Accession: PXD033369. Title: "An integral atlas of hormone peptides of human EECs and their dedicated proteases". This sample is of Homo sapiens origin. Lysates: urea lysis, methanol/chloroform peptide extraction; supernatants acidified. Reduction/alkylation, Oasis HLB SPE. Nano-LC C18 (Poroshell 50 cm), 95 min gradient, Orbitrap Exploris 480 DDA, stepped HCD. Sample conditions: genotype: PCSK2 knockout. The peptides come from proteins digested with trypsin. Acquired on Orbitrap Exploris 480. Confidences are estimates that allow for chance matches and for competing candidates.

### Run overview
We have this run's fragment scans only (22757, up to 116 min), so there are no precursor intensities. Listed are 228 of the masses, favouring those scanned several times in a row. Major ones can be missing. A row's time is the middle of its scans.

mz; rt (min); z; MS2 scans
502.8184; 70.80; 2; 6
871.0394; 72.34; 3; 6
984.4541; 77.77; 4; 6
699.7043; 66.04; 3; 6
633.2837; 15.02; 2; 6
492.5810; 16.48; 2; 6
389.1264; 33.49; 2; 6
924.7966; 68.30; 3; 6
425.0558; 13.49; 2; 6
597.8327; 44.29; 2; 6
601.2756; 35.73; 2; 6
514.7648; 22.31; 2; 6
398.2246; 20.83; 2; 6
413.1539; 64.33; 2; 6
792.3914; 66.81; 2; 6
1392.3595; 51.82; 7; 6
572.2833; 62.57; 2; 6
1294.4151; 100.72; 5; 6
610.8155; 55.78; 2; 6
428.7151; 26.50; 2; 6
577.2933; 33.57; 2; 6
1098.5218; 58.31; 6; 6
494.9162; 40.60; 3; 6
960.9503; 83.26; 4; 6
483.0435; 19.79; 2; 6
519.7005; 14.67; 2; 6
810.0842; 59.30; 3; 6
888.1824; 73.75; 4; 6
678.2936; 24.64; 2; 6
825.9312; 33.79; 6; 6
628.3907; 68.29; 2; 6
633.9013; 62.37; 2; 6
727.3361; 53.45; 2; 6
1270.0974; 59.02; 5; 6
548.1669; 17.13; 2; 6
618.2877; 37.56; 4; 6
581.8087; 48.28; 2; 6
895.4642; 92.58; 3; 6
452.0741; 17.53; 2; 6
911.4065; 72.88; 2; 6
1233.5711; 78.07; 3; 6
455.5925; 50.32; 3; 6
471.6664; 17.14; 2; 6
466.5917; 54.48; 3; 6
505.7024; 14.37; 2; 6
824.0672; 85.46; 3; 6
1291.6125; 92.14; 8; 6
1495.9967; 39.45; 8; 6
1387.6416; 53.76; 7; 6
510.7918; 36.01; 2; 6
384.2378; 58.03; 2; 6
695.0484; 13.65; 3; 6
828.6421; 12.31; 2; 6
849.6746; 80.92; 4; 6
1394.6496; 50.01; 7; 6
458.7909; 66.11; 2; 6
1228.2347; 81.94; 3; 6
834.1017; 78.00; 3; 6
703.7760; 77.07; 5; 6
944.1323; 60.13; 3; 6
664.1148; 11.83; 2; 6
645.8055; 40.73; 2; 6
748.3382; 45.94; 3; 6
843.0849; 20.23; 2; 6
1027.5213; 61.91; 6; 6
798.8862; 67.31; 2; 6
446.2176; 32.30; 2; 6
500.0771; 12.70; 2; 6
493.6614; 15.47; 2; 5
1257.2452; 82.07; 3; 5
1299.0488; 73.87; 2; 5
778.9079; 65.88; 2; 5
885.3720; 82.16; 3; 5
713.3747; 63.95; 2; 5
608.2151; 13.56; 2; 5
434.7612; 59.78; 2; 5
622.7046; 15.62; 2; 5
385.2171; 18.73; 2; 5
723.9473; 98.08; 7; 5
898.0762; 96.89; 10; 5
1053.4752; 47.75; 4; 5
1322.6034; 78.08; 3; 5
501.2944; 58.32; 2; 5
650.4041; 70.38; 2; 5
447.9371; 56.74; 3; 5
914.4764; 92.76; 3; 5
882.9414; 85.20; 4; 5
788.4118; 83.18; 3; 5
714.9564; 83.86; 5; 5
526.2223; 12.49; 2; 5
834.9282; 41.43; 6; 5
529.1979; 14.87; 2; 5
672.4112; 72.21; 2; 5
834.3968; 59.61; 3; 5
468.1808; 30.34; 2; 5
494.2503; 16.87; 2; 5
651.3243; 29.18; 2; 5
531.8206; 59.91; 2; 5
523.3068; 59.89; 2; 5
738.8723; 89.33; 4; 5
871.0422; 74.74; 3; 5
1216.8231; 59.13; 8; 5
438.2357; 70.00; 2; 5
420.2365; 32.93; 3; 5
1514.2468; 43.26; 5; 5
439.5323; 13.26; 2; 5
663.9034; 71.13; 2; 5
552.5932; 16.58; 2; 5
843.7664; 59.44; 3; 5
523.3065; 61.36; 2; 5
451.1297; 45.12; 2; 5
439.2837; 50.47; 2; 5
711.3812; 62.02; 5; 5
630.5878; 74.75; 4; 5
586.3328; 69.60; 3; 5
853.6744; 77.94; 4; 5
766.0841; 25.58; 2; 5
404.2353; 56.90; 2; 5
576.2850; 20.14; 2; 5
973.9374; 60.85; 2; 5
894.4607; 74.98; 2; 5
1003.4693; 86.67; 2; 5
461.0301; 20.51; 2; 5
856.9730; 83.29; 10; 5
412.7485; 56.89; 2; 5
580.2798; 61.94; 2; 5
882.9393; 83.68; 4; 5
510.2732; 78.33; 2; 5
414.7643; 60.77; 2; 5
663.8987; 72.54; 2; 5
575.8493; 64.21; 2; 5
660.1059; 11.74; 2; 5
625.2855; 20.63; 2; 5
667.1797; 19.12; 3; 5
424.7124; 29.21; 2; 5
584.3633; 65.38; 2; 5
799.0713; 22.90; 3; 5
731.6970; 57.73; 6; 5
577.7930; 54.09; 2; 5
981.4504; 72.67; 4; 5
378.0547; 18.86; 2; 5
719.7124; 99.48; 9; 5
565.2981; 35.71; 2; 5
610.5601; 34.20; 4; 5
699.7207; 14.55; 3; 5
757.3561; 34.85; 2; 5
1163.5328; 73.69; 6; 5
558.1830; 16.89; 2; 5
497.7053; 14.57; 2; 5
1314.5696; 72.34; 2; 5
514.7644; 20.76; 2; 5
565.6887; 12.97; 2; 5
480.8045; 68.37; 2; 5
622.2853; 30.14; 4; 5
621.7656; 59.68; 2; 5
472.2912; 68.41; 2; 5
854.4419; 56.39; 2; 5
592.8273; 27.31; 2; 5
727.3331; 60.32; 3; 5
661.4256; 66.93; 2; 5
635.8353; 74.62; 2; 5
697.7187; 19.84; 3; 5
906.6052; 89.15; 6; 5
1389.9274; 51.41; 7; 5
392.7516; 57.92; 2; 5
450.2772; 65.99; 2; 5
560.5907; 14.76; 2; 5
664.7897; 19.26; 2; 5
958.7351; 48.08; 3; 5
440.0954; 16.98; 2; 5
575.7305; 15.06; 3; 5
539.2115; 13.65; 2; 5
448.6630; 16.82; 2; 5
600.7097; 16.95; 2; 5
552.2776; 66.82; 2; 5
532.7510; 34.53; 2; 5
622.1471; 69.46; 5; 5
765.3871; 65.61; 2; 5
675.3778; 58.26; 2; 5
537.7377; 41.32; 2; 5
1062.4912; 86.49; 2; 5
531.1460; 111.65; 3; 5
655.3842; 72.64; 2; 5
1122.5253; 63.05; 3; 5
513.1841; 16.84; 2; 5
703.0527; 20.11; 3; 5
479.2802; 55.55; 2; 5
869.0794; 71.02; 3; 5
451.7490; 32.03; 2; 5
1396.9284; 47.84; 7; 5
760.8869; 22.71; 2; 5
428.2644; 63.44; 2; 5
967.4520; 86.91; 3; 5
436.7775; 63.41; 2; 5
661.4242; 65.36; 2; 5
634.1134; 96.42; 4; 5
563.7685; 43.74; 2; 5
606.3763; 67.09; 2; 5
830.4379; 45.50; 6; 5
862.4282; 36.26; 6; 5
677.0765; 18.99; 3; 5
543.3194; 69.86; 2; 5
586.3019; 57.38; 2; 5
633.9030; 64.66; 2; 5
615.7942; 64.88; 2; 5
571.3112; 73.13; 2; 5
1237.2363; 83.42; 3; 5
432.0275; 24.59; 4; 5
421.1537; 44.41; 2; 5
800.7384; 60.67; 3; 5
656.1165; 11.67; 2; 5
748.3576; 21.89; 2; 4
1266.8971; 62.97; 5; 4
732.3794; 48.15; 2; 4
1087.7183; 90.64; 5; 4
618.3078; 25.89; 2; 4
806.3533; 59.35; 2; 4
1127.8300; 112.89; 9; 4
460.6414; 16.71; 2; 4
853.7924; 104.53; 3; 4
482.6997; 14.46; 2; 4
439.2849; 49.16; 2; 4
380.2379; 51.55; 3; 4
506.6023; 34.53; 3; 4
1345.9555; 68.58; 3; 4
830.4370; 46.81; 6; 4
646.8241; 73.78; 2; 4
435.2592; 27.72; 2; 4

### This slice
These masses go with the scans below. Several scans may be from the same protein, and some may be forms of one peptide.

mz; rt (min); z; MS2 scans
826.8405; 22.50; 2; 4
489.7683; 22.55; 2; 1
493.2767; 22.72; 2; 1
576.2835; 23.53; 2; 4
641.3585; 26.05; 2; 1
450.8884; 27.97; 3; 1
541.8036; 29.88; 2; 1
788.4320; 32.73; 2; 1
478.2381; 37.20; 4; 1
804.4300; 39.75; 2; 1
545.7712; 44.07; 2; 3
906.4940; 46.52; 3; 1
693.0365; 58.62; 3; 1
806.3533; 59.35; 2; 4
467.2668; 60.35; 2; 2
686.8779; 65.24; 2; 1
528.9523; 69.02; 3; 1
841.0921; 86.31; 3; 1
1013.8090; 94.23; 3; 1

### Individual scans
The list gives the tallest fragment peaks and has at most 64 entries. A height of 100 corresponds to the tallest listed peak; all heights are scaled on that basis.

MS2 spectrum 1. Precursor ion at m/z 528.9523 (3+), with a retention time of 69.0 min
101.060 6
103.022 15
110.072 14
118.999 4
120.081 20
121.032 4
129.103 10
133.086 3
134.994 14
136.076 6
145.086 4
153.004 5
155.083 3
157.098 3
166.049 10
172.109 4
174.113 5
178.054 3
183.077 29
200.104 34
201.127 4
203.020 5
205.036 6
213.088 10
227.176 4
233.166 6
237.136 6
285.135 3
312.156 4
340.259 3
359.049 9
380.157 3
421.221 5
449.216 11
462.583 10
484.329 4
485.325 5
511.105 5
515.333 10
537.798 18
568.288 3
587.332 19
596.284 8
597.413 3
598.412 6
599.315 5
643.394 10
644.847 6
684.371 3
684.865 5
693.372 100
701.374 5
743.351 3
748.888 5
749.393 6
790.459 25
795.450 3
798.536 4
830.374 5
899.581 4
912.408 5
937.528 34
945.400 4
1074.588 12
Peak assignments: y5 (515.333); y6 +Q (643.394); y7 +F (790.459); y8 +F (937.528); y9 +H (1074.588); y9^2 (537.798); y10^2 +V (587.332); y11^2 +D (644.847); y12^2 +P (693.372); y12^3 (462.583); b2 +AQ (200.104); y12-H2O^2 (684.371); y12-NH3^2 (684.865); y13-NH3^2 (748.888); b2-NH3 (183.077); a2 (172.109); int PD (213.088); int VH (237.136); int HF (285.135); int PDV (312.156); int PDVH (449.216); int PDVHF (596.284); int PDVHFF (743.351); imm. H (110.072); imm. F (120.081); y13-NH3^2 13C (749.393)
ID: AQPDVHFFQGLRLG
Confidence in the match: 0.99
Protein: Epidermal growth factor receptor kinase substrate 8-like protein 1 (EPS8L1, Q8TE68)

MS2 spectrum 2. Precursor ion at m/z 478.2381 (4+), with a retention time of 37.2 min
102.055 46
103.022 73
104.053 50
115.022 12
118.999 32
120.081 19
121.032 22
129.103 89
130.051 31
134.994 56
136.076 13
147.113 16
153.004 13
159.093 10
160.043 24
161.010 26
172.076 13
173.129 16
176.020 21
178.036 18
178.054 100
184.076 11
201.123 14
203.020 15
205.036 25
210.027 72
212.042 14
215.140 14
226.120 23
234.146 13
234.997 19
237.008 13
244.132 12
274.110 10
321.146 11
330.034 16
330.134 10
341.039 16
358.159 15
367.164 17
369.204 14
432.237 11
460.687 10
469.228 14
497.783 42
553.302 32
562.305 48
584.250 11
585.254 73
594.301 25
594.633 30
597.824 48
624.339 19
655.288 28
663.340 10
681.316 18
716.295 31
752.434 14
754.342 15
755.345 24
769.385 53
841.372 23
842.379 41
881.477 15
Peak assignments: y1 +K (147.113); y2 +S (234.146); y5 +FDK (624.339); y6 +K (752.434); y7 +E (881.477); y8^2 +I (497.783); y9^2 +E (562.305); y10^2 +A (597.824); y11^2 +M (663.340); y13^2 +PD (769.385); y15^3 +DK (594.301); b1 +(+42.01)-S (130.051); b5 (585.254); b6 +M (716.295); y1-H2O (129.103); y7-H2O^2 (432.237); y9-H2O^2 (553.302); a1 (102.055); imm. M (104.053); imm. F (120.081); y15^3 13C (594.633)
ID: (+42.01)-SDKPDMAEIEKFDKSK
Confidence in the match: 0.99
Protein: Thymosin beta-4 (TMSB4X, P62328)

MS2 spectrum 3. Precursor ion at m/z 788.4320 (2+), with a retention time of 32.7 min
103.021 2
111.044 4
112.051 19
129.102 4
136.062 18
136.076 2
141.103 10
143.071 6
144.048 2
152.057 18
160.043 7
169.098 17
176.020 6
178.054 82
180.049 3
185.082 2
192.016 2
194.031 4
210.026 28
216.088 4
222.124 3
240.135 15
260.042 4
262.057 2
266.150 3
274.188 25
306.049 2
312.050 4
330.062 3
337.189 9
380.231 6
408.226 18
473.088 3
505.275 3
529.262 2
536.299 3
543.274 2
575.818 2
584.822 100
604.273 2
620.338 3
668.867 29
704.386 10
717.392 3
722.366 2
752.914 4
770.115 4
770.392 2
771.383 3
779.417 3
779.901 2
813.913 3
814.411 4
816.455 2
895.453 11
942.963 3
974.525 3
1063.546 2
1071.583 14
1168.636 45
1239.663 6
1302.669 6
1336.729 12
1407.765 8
Peak assignments: y2 +VR (274.188); y6 (717.392); y7 +V (816.455); y9 +GT (974.525); y10 +P (1071.583); y10^2 (536.299); y11 +P (1168.636); y11^2 (584.822); y12 +A (1239.663); y12^2 (620.338); y13 +P (1336.729); y13^2 (668.867); y14 +A (1407.765); y14^2 (704.386); y15^2 +P (752.914); b2 +AP (169.098); b3 +A (240.135); b4 +P (337.189); b5 +A (408.226); b6 +P (505.275); b14 (1302.669); y11-H2O^2 (575.818); b3-H2O (222.124); a2 (141.103); a5 (380.231); int PAP (266.150)
ID: APAPAPPGTVTQVDVR
Confidence in the match: 0.99
Protein: Epidermal growth factor receptor kinase substrate 8 (EPS8, Q12929)

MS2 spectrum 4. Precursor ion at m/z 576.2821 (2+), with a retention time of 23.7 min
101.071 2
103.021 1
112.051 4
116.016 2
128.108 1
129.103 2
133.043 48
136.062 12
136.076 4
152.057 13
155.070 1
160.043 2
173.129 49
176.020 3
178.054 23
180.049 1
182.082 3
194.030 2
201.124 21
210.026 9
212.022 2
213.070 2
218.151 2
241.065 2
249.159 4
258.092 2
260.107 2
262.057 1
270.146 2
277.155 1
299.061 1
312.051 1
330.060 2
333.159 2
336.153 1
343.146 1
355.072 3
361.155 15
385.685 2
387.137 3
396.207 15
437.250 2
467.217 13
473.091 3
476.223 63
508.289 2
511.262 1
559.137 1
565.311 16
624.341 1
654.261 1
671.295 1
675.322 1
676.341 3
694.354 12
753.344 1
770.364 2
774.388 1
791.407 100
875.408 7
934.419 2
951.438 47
Peak assignments: y1 +Y (182.082); y3 +RV (437.250); y4 +A (508.289); y5 +G (565.311); y6 +E (694.354); y7 +P (791.407); y7^2 (396.207); y8 +C(+57.02) (951.438); y8^2 (476.223); b2 +TV (201.124); b3 +C(+57.02) (361.155); y6-H2O (676.341); y8-NH3 (934.419); y8-H2O^2 (467.217); b3-H2O (343.146); a2 (173.129); a3 (333.159); int C(+57.02)P (258.092); int VC(+57.02) (260.107); int C(+57.02)PE (387.137); int PEGAR (511.262); imm. C(cam) (133.043); imm. Y (136.076)
ID: TVC(+57.02)PEGARVY
Confidence in the match: 0.99
Protein: Epidermal growth factor receptor kinase substrate 8 (EPS8, Q12929)

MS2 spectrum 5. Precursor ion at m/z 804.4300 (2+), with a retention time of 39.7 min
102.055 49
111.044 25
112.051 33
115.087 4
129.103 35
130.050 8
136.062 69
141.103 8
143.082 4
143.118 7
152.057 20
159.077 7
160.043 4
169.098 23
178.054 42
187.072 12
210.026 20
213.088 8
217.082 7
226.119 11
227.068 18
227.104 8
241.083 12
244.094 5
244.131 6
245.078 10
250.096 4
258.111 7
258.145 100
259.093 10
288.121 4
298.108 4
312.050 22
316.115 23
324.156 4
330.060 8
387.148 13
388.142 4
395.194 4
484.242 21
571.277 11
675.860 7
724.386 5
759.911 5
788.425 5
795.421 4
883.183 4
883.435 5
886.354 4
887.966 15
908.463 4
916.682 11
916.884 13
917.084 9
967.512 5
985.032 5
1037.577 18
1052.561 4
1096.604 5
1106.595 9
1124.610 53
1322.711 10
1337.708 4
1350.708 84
Peak assignments: y3 +PAA (258.145); y5 +PE (484.242); y6 +S (571.277); y13 (1337.708); b2 +AA (143.082); b11 (1037.577); b12 +S (1124.610); b14 +PE (1350.708); b14^2 (675.860); b15^2 +P (724.386); b16^2 +A (759.911); b12-H2O (1106.595); a2 (115.087); a14 (1322.711); precursor-H2O^2 (795.421); int AGP (226.119); int PEP (324.156); int PEPA (395.194); imm. E (102.055)
ID: AAAGPLARDTLSPEPAA
Confidence in the match: 0.90
Protein: Neuropeptide W (NPW, Q8N729)

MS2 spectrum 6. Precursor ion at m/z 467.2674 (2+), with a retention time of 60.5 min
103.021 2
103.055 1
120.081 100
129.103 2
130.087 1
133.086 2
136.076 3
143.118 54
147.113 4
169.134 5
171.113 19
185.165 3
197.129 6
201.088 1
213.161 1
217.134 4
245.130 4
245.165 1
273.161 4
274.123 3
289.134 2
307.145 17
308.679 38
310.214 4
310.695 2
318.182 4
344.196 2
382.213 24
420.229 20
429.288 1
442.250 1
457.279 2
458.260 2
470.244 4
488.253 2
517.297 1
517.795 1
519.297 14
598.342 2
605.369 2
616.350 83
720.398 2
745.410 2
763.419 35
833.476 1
Peak assignments: y1 +K (147.113); y2 +C(+57.02) (307.145); y3 +L (420.229); y4 +V (519.297); y5 +P (616.350); y5^2 (308.679); y6 +F (763.419); y6^2 (382.213); b2 +GI (171.113); b3 +F (318.182); y1-H2O (129.103); y1-NH3 (130.087); y2-H2O (289.134); a2 (143.118); precursor-H2O^2 (458.260); int PV-CO (169.134); int VL-CO (185.165); int PV (197.129); int VL (213.161); int FP-CO (217.134); int FP (245.130); int LC(+57.02) (274.123); int PVL (310.214); int FPV (344.196); int IFPV (457.279); int PVLC(+57.02) (470.244); imm. F (120.081)
ID: GIFPVLC(+57.02)K
Confidence in the match: 0.99
Protein: Pyruvate kinase PKM (PKM, P14618)

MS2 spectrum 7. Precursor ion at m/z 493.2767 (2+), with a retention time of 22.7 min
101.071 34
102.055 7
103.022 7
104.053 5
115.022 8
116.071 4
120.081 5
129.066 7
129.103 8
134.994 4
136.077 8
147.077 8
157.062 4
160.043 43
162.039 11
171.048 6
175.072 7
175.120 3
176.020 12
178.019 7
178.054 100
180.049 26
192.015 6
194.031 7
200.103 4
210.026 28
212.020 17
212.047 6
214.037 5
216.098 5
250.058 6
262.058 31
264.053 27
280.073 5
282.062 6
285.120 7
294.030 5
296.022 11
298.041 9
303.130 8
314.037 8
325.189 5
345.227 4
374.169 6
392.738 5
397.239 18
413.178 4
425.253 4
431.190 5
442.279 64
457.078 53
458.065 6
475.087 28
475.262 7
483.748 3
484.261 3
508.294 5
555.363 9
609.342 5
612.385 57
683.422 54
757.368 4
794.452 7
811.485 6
Peak assignments: y3 +VRA (345.227); y4 +P (442.279); y5 +I (555.363); y6 +G (612.385); y7 +A (683.422); y8 +Q (811.485); b2 +SS (175.072); b3 +Q (303.130); b4 +A (374.169); b5 +G (431.190); y4-NH3 (425.253); y8-NH3 (794.452); b2-H2O (157.062); b3-H2O (285.120); b5-H2O (413.178); a2 (147.077); imm. Q (101.071)
ID: SSQAGIPVRA
Confidence in the match: 0.99
Protein: Neuropeptide W (NPW, Q8N729)

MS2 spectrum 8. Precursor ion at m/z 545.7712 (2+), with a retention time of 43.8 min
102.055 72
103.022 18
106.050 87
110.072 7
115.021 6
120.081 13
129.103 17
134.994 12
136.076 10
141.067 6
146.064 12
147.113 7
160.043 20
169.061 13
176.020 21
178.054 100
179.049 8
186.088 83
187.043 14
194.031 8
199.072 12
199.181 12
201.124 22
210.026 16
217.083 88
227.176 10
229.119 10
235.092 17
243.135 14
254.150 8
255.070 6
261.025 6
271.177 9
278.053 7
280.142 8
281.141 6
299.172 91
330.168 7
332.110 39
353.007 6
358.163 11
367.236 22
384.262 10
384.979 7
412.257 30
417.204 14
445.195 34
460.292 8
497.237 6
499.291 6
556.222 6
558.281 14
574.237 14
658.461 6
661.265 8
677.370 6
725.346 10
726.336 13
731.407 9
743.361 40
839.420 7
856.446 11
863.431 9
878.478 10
Peak assignments: y1 +S (106.050); y2 +E (235.092); b2 +AN (186.088); b3 +L (299.172); b4 +I (412.257); b5 +S (499.291); b7 +ED (743.361); b8 +I (856.446); y2-H2O (217.083); y3-H2O (330.168); y4-H2O (445.195); y5-H2O (574.237); y6-H2O (661.265); b2-NH3 (169.061); b7-H2O (725.346); b7-NH3 (726.336); b8-NH3 (839.420); a3 (271.177); a4 (384.262); int LI-CO (199.181); int IS (201.124); int LI (227.176); int DI (229.119); int IE (243.135); int SED (332.110); int EDI (358.163); imm. E (102.055)
ID: ANLISEDIES
Confidence in the match: 0.99
Protein: Epidermal growth factor receptor kinase substrate 8 (EPS8, Q12929)

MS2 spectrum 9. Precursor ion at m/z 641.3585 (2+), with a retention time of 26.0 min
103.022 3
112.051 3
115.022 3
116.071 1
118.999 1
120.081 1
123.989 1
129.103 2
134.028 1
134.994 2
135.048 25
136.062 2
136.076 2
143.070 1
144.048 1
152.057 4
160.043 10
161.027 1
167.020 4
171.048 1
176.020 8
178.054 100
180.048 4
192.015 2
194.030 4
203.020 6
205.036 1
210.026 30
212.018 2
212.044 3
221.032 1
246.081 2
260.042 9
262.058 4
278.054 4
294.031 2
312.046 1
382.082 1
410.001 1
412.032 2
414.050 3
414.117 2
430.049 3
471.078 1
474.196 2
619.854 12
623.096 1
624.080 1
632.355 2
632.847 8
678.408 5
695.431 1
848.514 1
Peak assignments: y6 (695.431); b5 (474.196); y6-NH3 (678.408); y8-NH3 (848.514); precursor-H2O^2 (632.355); precursor-NH3^2 (632.847)
ID: (+43.01)-SSQAGIPVRAPR
Confidence in the match: 0.35
Not ruled out: another sequence or form, probability 0.65
Protein: Neuropeptide W (NPW, Q8N729), if the peptide is right

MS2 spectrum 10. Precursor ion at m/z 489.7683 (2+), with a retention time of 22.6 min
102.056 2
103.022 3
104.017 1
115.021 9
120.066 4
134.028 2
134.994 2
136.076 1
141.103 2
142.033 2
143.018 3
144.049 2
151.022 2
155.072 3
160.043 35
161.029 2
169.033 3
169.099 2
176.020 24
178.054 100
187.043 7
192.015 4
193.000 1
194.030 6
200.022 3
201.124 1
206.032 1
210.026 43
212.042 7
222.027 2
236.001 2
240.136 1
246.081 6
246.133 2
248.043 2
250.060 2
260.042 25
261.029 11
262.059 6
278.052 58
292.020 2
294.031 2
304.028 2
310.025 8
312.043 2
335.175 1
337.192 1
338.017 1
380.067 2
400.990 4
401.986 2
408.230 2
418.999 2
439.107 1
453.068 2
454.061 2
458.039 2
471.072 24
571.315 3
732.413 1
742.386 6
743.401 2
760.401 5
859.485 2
Against scan 3, the neutral mass is about 597.33 Da lighter. Shared peaks include scan 3's b2, b3, b4 and b5. Moved by the same mass: scan 3's y6 to 120.066 (y1 here), y11 to 571.315 (y6 here).
Peak assignments: y1 +T (120.066); y6 (571.315); b2 +AP (169.099); b3 +A (240.136); b4 +P (337.192); b5 +A (408.230); b9 (760.401); b10 +V (859.485); y1-H2O (102.056); y2-H2O (201.124); b9-H2O (742.386); a2 (141.103); a9 (732.413)
ID: APAPAPPGTVT
Confidence in the match: 0.80
Not ruled out: another sequence or form, probability 0.20
Protein: Epidermal growth factor receptor kinase substrate 8 (EPS8, Q12929), if the peptide is right

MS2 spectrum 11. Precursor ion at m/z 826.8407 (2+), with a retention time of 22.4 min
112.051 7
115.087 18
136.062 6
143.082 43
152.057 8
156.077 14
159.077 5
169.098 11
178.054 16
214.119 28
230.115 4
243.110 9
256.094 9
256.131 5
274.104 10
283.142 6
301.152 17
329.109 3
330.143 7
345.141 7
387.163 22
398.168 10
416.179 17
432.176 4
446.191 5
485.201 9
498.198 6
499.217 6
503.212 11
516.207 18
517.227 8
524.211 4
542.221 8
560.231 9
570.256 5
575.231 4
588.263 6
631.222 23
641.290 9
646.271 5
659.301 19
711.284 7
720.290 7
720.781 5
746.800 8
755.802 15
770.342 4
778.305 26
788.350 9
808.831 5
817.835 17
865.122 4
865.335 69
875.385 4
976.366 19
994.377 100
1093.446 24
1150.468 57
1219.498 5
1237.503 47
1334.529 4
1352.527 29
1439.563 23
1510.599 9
Peak assignments: y1 +H (156.077); y2 +S (243.110); y3 +S (330.143); y4 +G (387.163); y5 +E (516.207); y7 +FD (778.305); y8 +S (865.335); y9 +E (994.377); y10 +V (1093.446); y11 +G (1150.468); y12 +S (1237.503); y13 +D (1352.527); y14 +S (1439.563); y14^2 (720.290); y15 +A (1510.599); y15^2 (755.802); b2 +AA (143.082); b3 +A (214.119); b4 +S (301.152); b5 +D (416.179); b6 +S (503.212); b7 +G (560.231); b8 +V (659.301); b9 +E (788.350); b10 +S (875.385); y5-H2O (498.198); y9-H2O (976.366); y12-H2O (1219.498); y13-H2O (1334.529); y14-H2O^2 (711.284); y15-H2O^2 (746.800); b4-H2O (283.142); b5-H2O (398.168); b6-H2O (485.201); b7-H2O (542.221); b8-H2O (641.290); a2 (115.087); precursor-H2O^2 (817.835); int AS (159.077); int AAS (230.115); int ASD-H2O (256.094); int ASD (274.104); int AASD (345.141)
ID: AAASDSGVESFDEGSSH
Confidence in the match: 0.99
Protein: Epidermal growth factor receptor kinase substrate 8 (EPS8, Q12929)

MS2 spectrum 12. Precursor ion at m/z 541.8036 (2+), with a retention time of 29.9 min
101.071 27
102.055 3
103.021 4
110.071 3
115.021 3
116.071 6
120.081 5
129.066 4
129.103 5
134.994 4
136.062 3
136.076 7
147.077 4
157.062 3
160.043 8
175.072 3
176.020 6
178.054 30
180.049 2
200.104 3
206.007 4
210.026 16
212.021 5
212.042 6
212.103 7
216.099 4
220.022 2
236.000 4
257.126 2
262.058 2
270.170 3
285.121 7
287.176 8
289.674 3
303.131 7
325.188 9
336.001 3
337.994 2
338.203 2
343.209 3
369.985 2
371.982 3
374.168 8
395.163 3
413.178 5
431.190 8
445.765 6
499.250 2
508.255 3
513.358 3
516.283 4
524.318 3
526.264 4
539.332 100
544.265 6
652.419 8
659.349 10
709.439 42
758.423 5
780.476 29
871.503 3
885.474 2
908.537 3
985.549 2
Relative to scan 7, this peptide measures about 97.05 Da heavier. The peaks in common include that scan's b2, b3, b4 and b5. Shifted by that mass: scan 7's y4 to 539.332 (y5 here), y5 to 652.419 (y6 here), y6 to 709.439 (y7 here), y7 to 780.476 (y8 here), y8 to 908.537 (y9 here).
Peak assignments: y1 +P (116.071); y3 +RA (343.209); y5 +PV (539.332); y5^2 (270.170); y6 +I (652.419); y7 +G (709.439); y8 +A (780.476); y9 +Q (908.537); b2 +SS (175.072); b3 +Q (303.131); b4 +A (374.168); b5 +G (431.190); b2-H2O (157.062); b3-H2O (285.121); b5-H2O (413.178); b6-H2O (526.264); a2 (147.077); int AG (129.066); int QA (200.104); int SQ (216.099); int QAG (257.126); imm. Q (101.071)
ID: SSQAGIPVRAP
Confidence in the match: 0.99
Protein: Neuropeptide W (NPW, Q8N729)

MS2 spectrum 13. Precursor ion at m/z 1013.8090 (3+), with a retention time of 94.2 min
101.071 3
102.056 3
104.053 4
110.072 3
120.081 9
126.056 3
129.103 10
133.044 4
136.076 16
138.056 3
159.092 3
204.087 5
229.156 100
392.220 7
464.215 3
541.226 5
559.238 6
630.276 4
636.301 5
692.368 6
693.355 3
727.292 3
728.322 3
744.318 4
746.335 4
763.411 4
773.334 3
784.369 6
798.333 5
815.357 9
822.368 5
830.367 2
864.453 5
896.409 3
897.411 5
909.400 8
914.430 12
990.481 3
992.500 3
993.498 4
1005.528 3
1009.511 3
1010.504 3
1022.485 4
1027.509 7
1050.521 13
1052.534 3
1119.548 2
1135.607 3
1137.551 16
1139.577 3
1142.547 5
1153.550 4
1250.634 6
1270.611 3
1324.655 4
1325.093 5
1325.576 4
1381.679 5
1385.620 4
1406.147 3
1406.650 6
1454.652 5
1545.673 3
Peak assignments: y2 +PL (229.156); y3 +Y (392.220); y6 +KGD (692.368); y7 +A (763.411); y8 +T (864.453); y9 +E (993.498); y10 +G (1050.521); y11 +S (1137.551); y12 +L (1250.634); y13 +M (1381.679); b6 (559.238); b7 +A (630.276); b8 +N (744.318); b9 +A (815.357); b10 +V (914.430); b11 +L (1027.509); b12 +D (1142.547); b14 +GA (1270.611); b15 +D (1385.620); b16 +C(+57.02) (1545.673); b28^2 (1406.147); b29^2 +P (1454.652); y11-H2O (1119.548); b6-H2O (541.226); b8-NH3 (727.292); b9-NH3 (798.333); b10-H2O (896.409); b10-NH3 (897.411); b11-H2O (1009.511); int KGDY (464.215); imm. E (102.056); imm. M (104.053); imm. C(cam) (133.044); imm. Y (136.076); b28^2 13C (1406.650)
ID: AEGSDVANAVLDGADC(+57.02)IMLSGETAKGDYPL
Confidence in the match: 0.99
Protein: Pyruvate kinase PKM (PKM, P14618)

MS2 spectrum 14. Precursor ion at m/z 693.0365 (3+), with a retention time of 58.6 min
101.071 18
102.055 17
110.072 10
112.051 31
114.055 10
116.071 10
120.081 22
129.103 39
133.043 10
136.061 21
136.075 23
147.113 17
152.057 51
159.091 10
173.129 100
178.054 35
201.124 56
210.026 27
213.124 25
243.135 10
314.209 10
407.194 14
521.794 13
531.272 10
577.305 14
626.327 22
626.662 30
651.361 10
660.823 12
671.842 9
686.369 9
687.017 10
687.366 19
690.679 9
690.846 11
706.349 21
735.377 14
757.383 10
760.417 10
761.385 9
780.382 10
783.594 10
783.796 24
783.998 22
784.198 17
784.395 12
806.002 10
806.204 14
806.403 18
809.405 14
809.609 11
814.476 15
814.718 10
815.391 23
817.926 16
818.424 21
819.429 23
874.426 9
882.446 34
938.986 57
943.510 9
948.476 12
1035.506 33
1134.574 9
Peak assignments: y1 +K (147.113); y3 +ME (407.194); y5 +AV (577.305); y6 +E (706.349); y7 +L (819.429); y8 +E (948.476); y9 +S (1035.506); y10 +V (1134.574); y13^2 +KEK (760.417); y14^2 +D (817.926); y15^2 +E (882.446); y16^2 +L (938.986); y16^3 (626.327); b2 +SL (201.124); b3 +L (314.209); b6 +EDK (686.369); b8 +EK (943.510); b9^2 +V (521.794); y1-H2O (129.103); y14-NH3^2 (809.405); a2 (173.129); precursor-H2O^3 (687.017); precursor-NH3^3 (687.366); int LE (243.135); imm. E (102.055); y16^3 13C (626.662); y14^2 13C (818.424)
ID: SLLEDKEKVSELEAVMEK
Confidence in the match: 0.99
Protein: Epidermal growth factor receptor kinase substrate 8-like protein 1 (EPS8L1, Q8TE68)

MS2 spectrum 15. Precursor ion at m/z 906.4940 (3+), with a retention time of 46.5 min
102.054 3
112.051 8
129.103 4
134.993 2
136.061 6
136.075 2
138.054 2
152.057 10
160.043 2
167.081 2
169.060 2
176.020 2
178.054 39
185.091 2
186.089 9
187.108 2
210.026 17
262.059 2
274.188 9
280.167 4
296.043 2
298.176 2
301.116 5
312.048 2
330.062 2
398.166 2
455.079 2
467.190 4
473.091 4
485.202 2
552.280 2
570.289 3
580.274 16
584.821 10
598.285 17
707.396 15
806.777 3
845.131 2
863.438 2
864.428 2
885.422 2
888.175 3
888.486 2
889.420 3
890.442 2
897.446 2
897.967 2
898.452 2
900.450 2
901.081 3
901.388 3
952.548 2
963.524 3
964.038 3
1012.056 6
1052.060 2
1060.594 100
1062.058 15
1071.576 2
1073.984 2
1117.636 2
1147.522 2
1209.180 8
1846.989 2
Against scan 3, the neutral mass is about 1141.61 Da heavier. Recurring here: scan 3's y2, y10 and y11^2.
Peak assignments: y2 +VR (274.188); y10 (1071.576); y11^2 +P (584.821); y19^2 (963.524); y20^2 +P (1012.056); y21^2 +P (1060.594); y24^2 +PSI (1209.180); b2 +NA (186.089); b3 +D (301.116); b4 +P (398.166); b5 +S (485.202); b6 +I (598.285); y21-NH3^2 (1052.060); b2-NH3 (169.060); b5-H2O (467.190); b6-H2O (580.274); a6 (570.289); int PS-H2O (167.081); int PS (185.091); int PSI-H2O (280.167); int PSI (298.176)
ID: NADPSIPPPPRAPAPAPPGTVTQVDVR
Confidence in the match: 0.90
Protein: Epidermal growth factor receptor kinase substrate 8 (EPS8, Q12929)

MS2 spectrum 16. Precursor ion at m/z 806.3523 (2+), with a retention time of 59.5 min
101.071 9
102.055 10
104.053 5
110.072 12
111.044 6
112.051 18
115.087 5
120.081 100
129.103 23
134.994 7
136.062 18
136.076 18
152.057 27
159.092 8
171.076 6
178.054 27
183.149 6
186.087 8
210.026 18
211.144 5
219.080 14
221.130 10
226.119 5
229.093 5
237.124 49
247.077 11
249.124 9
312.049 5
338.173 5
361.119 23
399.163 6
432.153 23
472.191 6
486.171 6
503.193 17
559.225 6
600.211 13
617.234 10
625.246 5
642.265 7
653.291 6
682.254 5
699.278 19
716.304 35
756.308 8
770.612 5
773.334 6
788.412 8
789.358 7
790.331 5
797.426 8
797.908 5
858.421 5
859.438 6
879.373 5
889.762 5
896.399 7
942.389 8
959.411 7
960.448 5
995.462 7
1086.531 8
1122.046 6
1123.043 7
Peak assignments: y2 +FA (237.124); y3 +T (338.173); y6 +NNS (653.291); y8 +GW (896.399); y9 +V (995.462); b2 +DM (247.077); b3 +N (361.119); b4 +A (432.153); b5 +A (503.193); b6 +N (617.234); b7 +V (716.304); b8 +G (773.334); b9 +W (959.411); y8-NH3 (879.373); b5-NH3 (486.171); b6-NH3 (600.211); b7-NH3 (699.278); b8-NH3 (756.308); b9-NH3 (942.389); a2 (219.080); int NA (186.087); int TF-CO (221.130); int NN (229.093); int TF (249.124); imm. M (104.053); imm. F (120.081); imm. W (159.092)
ID: DMNAANVGWNNSTFA
Confidence in the match: 0.99
Protein: Macrophage migration inhibitory factor (MIF, P14174)

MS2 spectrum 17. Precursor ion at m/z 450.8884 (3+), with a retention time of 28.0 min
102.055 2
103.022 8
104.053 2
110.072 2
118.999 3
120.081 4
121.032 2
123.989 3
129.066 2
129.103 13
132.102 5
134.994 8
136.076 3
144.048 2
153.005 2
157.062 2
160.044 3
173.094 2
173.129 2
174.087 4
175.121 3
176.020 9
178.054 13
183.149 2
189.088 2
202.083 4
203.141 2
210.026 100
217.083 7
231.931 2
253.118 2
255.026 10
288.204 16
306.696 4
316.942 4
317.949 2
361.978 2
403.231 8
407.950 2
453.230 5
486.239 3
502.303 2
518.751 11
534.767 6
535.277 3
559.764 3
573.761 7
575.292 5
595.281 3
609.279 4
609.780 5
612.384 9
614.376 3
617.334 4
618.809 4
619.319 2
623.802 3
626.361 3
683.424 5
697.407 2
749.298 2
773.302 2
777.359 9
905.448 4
Peak assignments: y1 +R (175.121); y2 +I (288.204); y3 +D (403.231); y4 +V (502.303); y5 +D (617.334); y6 +C(+57.02) (777.359); y7 +K (905.448); y7^2 (453.230); y8^2 +M (518.751); y9^2 +I (575.292); y10^2 +S (618.809); b2 +NS (202.083); a2 (174.087); imm. M (104.053)
ID: NSIMKC(+57.02)DVDIR
Confidence in the match: 0.99
Protein: Actin, cytoplasmic 2 (ACTG1, P63261) (or a close relative)

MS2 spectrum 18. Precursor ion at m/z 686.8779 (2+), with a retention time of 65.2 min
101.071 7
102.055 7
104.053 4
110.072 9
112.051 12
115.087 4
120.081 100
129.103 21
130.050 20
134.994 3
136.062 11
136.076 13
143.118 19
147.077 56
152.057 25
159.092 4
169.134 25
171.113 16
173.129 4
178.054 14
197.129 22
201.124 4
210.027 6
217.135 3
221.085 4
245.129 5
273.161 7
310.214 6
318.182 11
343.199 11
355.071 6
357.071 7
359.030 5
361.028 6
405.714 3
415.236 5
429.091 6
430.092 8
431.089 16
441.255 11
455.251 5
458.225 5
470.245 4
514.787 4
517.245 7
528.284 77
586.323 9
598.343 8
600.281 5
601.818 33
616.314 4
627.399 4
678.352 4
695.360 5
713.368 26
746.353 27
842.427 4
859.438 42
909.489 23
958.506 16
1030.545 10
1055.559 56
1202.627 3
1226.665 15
Relative to scan 6, the neutral mass is about 439.22 Da heavier. Recurring here: scan 6's b2 and b3. Shifted by that mass: scan 6's y1 to 586.323 (y5 here), y2 to 746.353 (y6 here), y3 to 859.438 (y7 here), y4 to 958.506 (y8 here), y5 to 1055.559 (y9 here).
Peak assignments: y1 +Q (147.077); y3 +PV (343.199); y4 +D (458.225); y5 +K (586.323); y6 +C(+57.02) (746.353); y7 +L (859.438); y8 +V (958.506); y9 +P (1055.559); y9^2 (528.284); y10 +F (1202.627); y10^2 (601.818); b2 +GI (171.113); b3 +F (318.182); b4 +P (415.236); b9 (1030.545); b11 +PV (1226.665); y1-NH3 (130.050); a2 (143.118); precursor-NH3^2 (678.352); int PV-CO (169.134); int PV (197.129); int FP-CO (217.135); int FP (245.129); int PVL (310.214); int PVLC(+57.02) (470.245); int LC(+57.02)KD (517.245); int PVLC(+57.02)K (598.343); int PVLC(+57.02)KD (713.368); imm. Q (101.071); imm. F (120.081)
ID: GIFPVLC(+57.02)KDPVQ
Confidence in the match: 0.99
Protein: Pyruvate kinase PKM (PKM, P14618)

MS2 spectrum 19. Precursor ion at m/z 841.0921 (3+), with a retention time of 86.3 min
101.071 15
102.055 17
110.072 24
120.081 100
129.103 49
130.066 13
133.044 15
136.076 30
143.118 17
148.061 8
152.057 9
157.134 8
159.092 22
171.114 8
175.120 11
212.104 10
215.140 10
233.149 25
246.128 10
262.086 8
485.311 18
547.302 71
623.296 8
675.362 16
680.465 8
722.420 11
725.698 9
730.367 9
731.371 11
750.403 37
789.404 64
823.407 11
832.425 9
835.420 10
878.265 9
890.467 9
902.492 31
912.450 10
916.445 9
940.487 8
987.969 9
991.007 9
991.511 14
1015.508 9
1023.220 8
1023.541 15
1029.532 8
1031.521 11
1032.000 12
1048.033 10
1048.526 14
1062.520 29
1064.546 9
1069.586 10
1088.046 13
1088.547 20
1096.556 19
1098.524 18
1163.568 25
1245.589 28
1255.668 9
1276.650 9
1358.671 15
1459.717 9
Peak assignments: y1 +R (175.120); y4 +PQF (547.302); y5 +Q (675.362); y6 +N (789.404); y7 +I (902.492); y8 +C(+57.02) (1062.520); y9 +T (1163.568); y10 +L (1276.650); y14^2 (940.487); y15^2 +T (991.007); y16^2 +N (1048.033); y17^2 +P (1096.556); y17^3 (731.371); b8 (912.450); b9 +W (1098.524); b10 +F (1245.589); b10^2 (623.296); b11 +L (1358.671); b12 +T (1459.717); b12^2 (730.367); b16^2 (987.969); y17-NH3^2 (1088.046); precursor-NH3^3 (835.420); int PN (212.104); int LT (215.140); int TC(+57.02) (262.086); imm. Q (101.071); imm. F (120.081); imm. C(cam) (133.044); imm. W (159.092); y15^2 13C (991.511); y16^2 13C (1048.526); y17-NH3^2 13C (1088.547)
ID: (-17.03)-QAFPNTNRWFLTC(+57.02)INQPQFR
Confidence in the match: 0.90
Protein: Elongation factor 1-gamma (EEF1G, P26641)

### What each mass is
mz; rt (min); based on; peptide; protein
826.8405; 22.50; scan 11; AAASDSGVESFDEGSSH; EPS8
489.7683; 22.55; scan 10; APAPAPPGTVT (uncertain); EPS8, if the peptide is right
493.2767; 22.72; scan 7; SSQAGIPVRA; NPW
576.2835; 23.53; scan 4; TVC(+57.02)PEGARVY; EPS8
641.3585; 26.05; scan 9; (+43.01)-SSQAGIPVRAPR (only a guess); NPW, if the peptide is right
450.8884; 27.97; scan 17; NSIMKC(+57.02)DVDIR; ACTG1 (or a close relative)
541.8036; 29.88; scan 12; SSQAGIPVRAP; NPW
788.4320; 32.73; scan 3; APAPAPPGTVTQVDVR; EPS8
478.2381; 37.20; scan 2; (+42.01)-SDKPDMAEIEKFDKSK; TMSB4X
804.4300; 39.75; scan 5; AAAGPLARDTLSPEPAA; NPW
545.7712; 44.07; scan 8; ANLISEDIES; EPS8
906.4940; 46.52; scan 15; NADPSIPPPPRAPAPAPPGTVTQVDVR; EPS8
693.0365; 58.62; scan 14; SLLEDKEKVSELEAVMEK; EPS8L1
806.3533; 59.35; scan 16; DMNAANVGWNNSTFA; MIF
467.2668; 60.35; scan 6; GIFPVLC(+57.02)K; PKM
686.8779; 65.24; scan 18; GIFPVLC(+57.02)KDPVQ; PKM
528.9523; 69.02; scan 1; AQPDVHFFQGLRLG; EPS8L1
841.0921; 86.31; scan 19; (-17.03)-QAFPNTNRWFLTC(+57.02)INQPQFR; EEF1G
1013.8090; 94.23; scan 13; AEGSDVANAVLDGADC(+57.02)IMLSGETAKGDYPL; PKM

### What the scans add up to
- Scans 1 and 14: 2 peptides of Epidermal growth factor receptor kinase substrate 8-like protein 1 (EPS8L1, Q8TE68). These scans cover residues 130-143 and 692-709 of its 723 residues.
- Scans 3, 4, 8, 11 and 15: 5 peptides of Epidermal growth factor receptor kinase substrate 8 (EPS8, Q12929). These scans cover residues 173-182, 204-230, 765-774 and 806-822 of its 822 residues. Scan 10 may belong here too.
- Scans 5, 7 and 12: 3 peptides of Neuropeptide W (NPW, Q8N729). These scans cover residues 68-84 and 105-115 of its 165 residues. Scan 9 may belong here too.
- Scans 6, 13 and 18: 3 peptides of Pyruvate kinase PKM (PKM, P14618). These scans cover residues 343-372 and 468-479 of its 531 residues.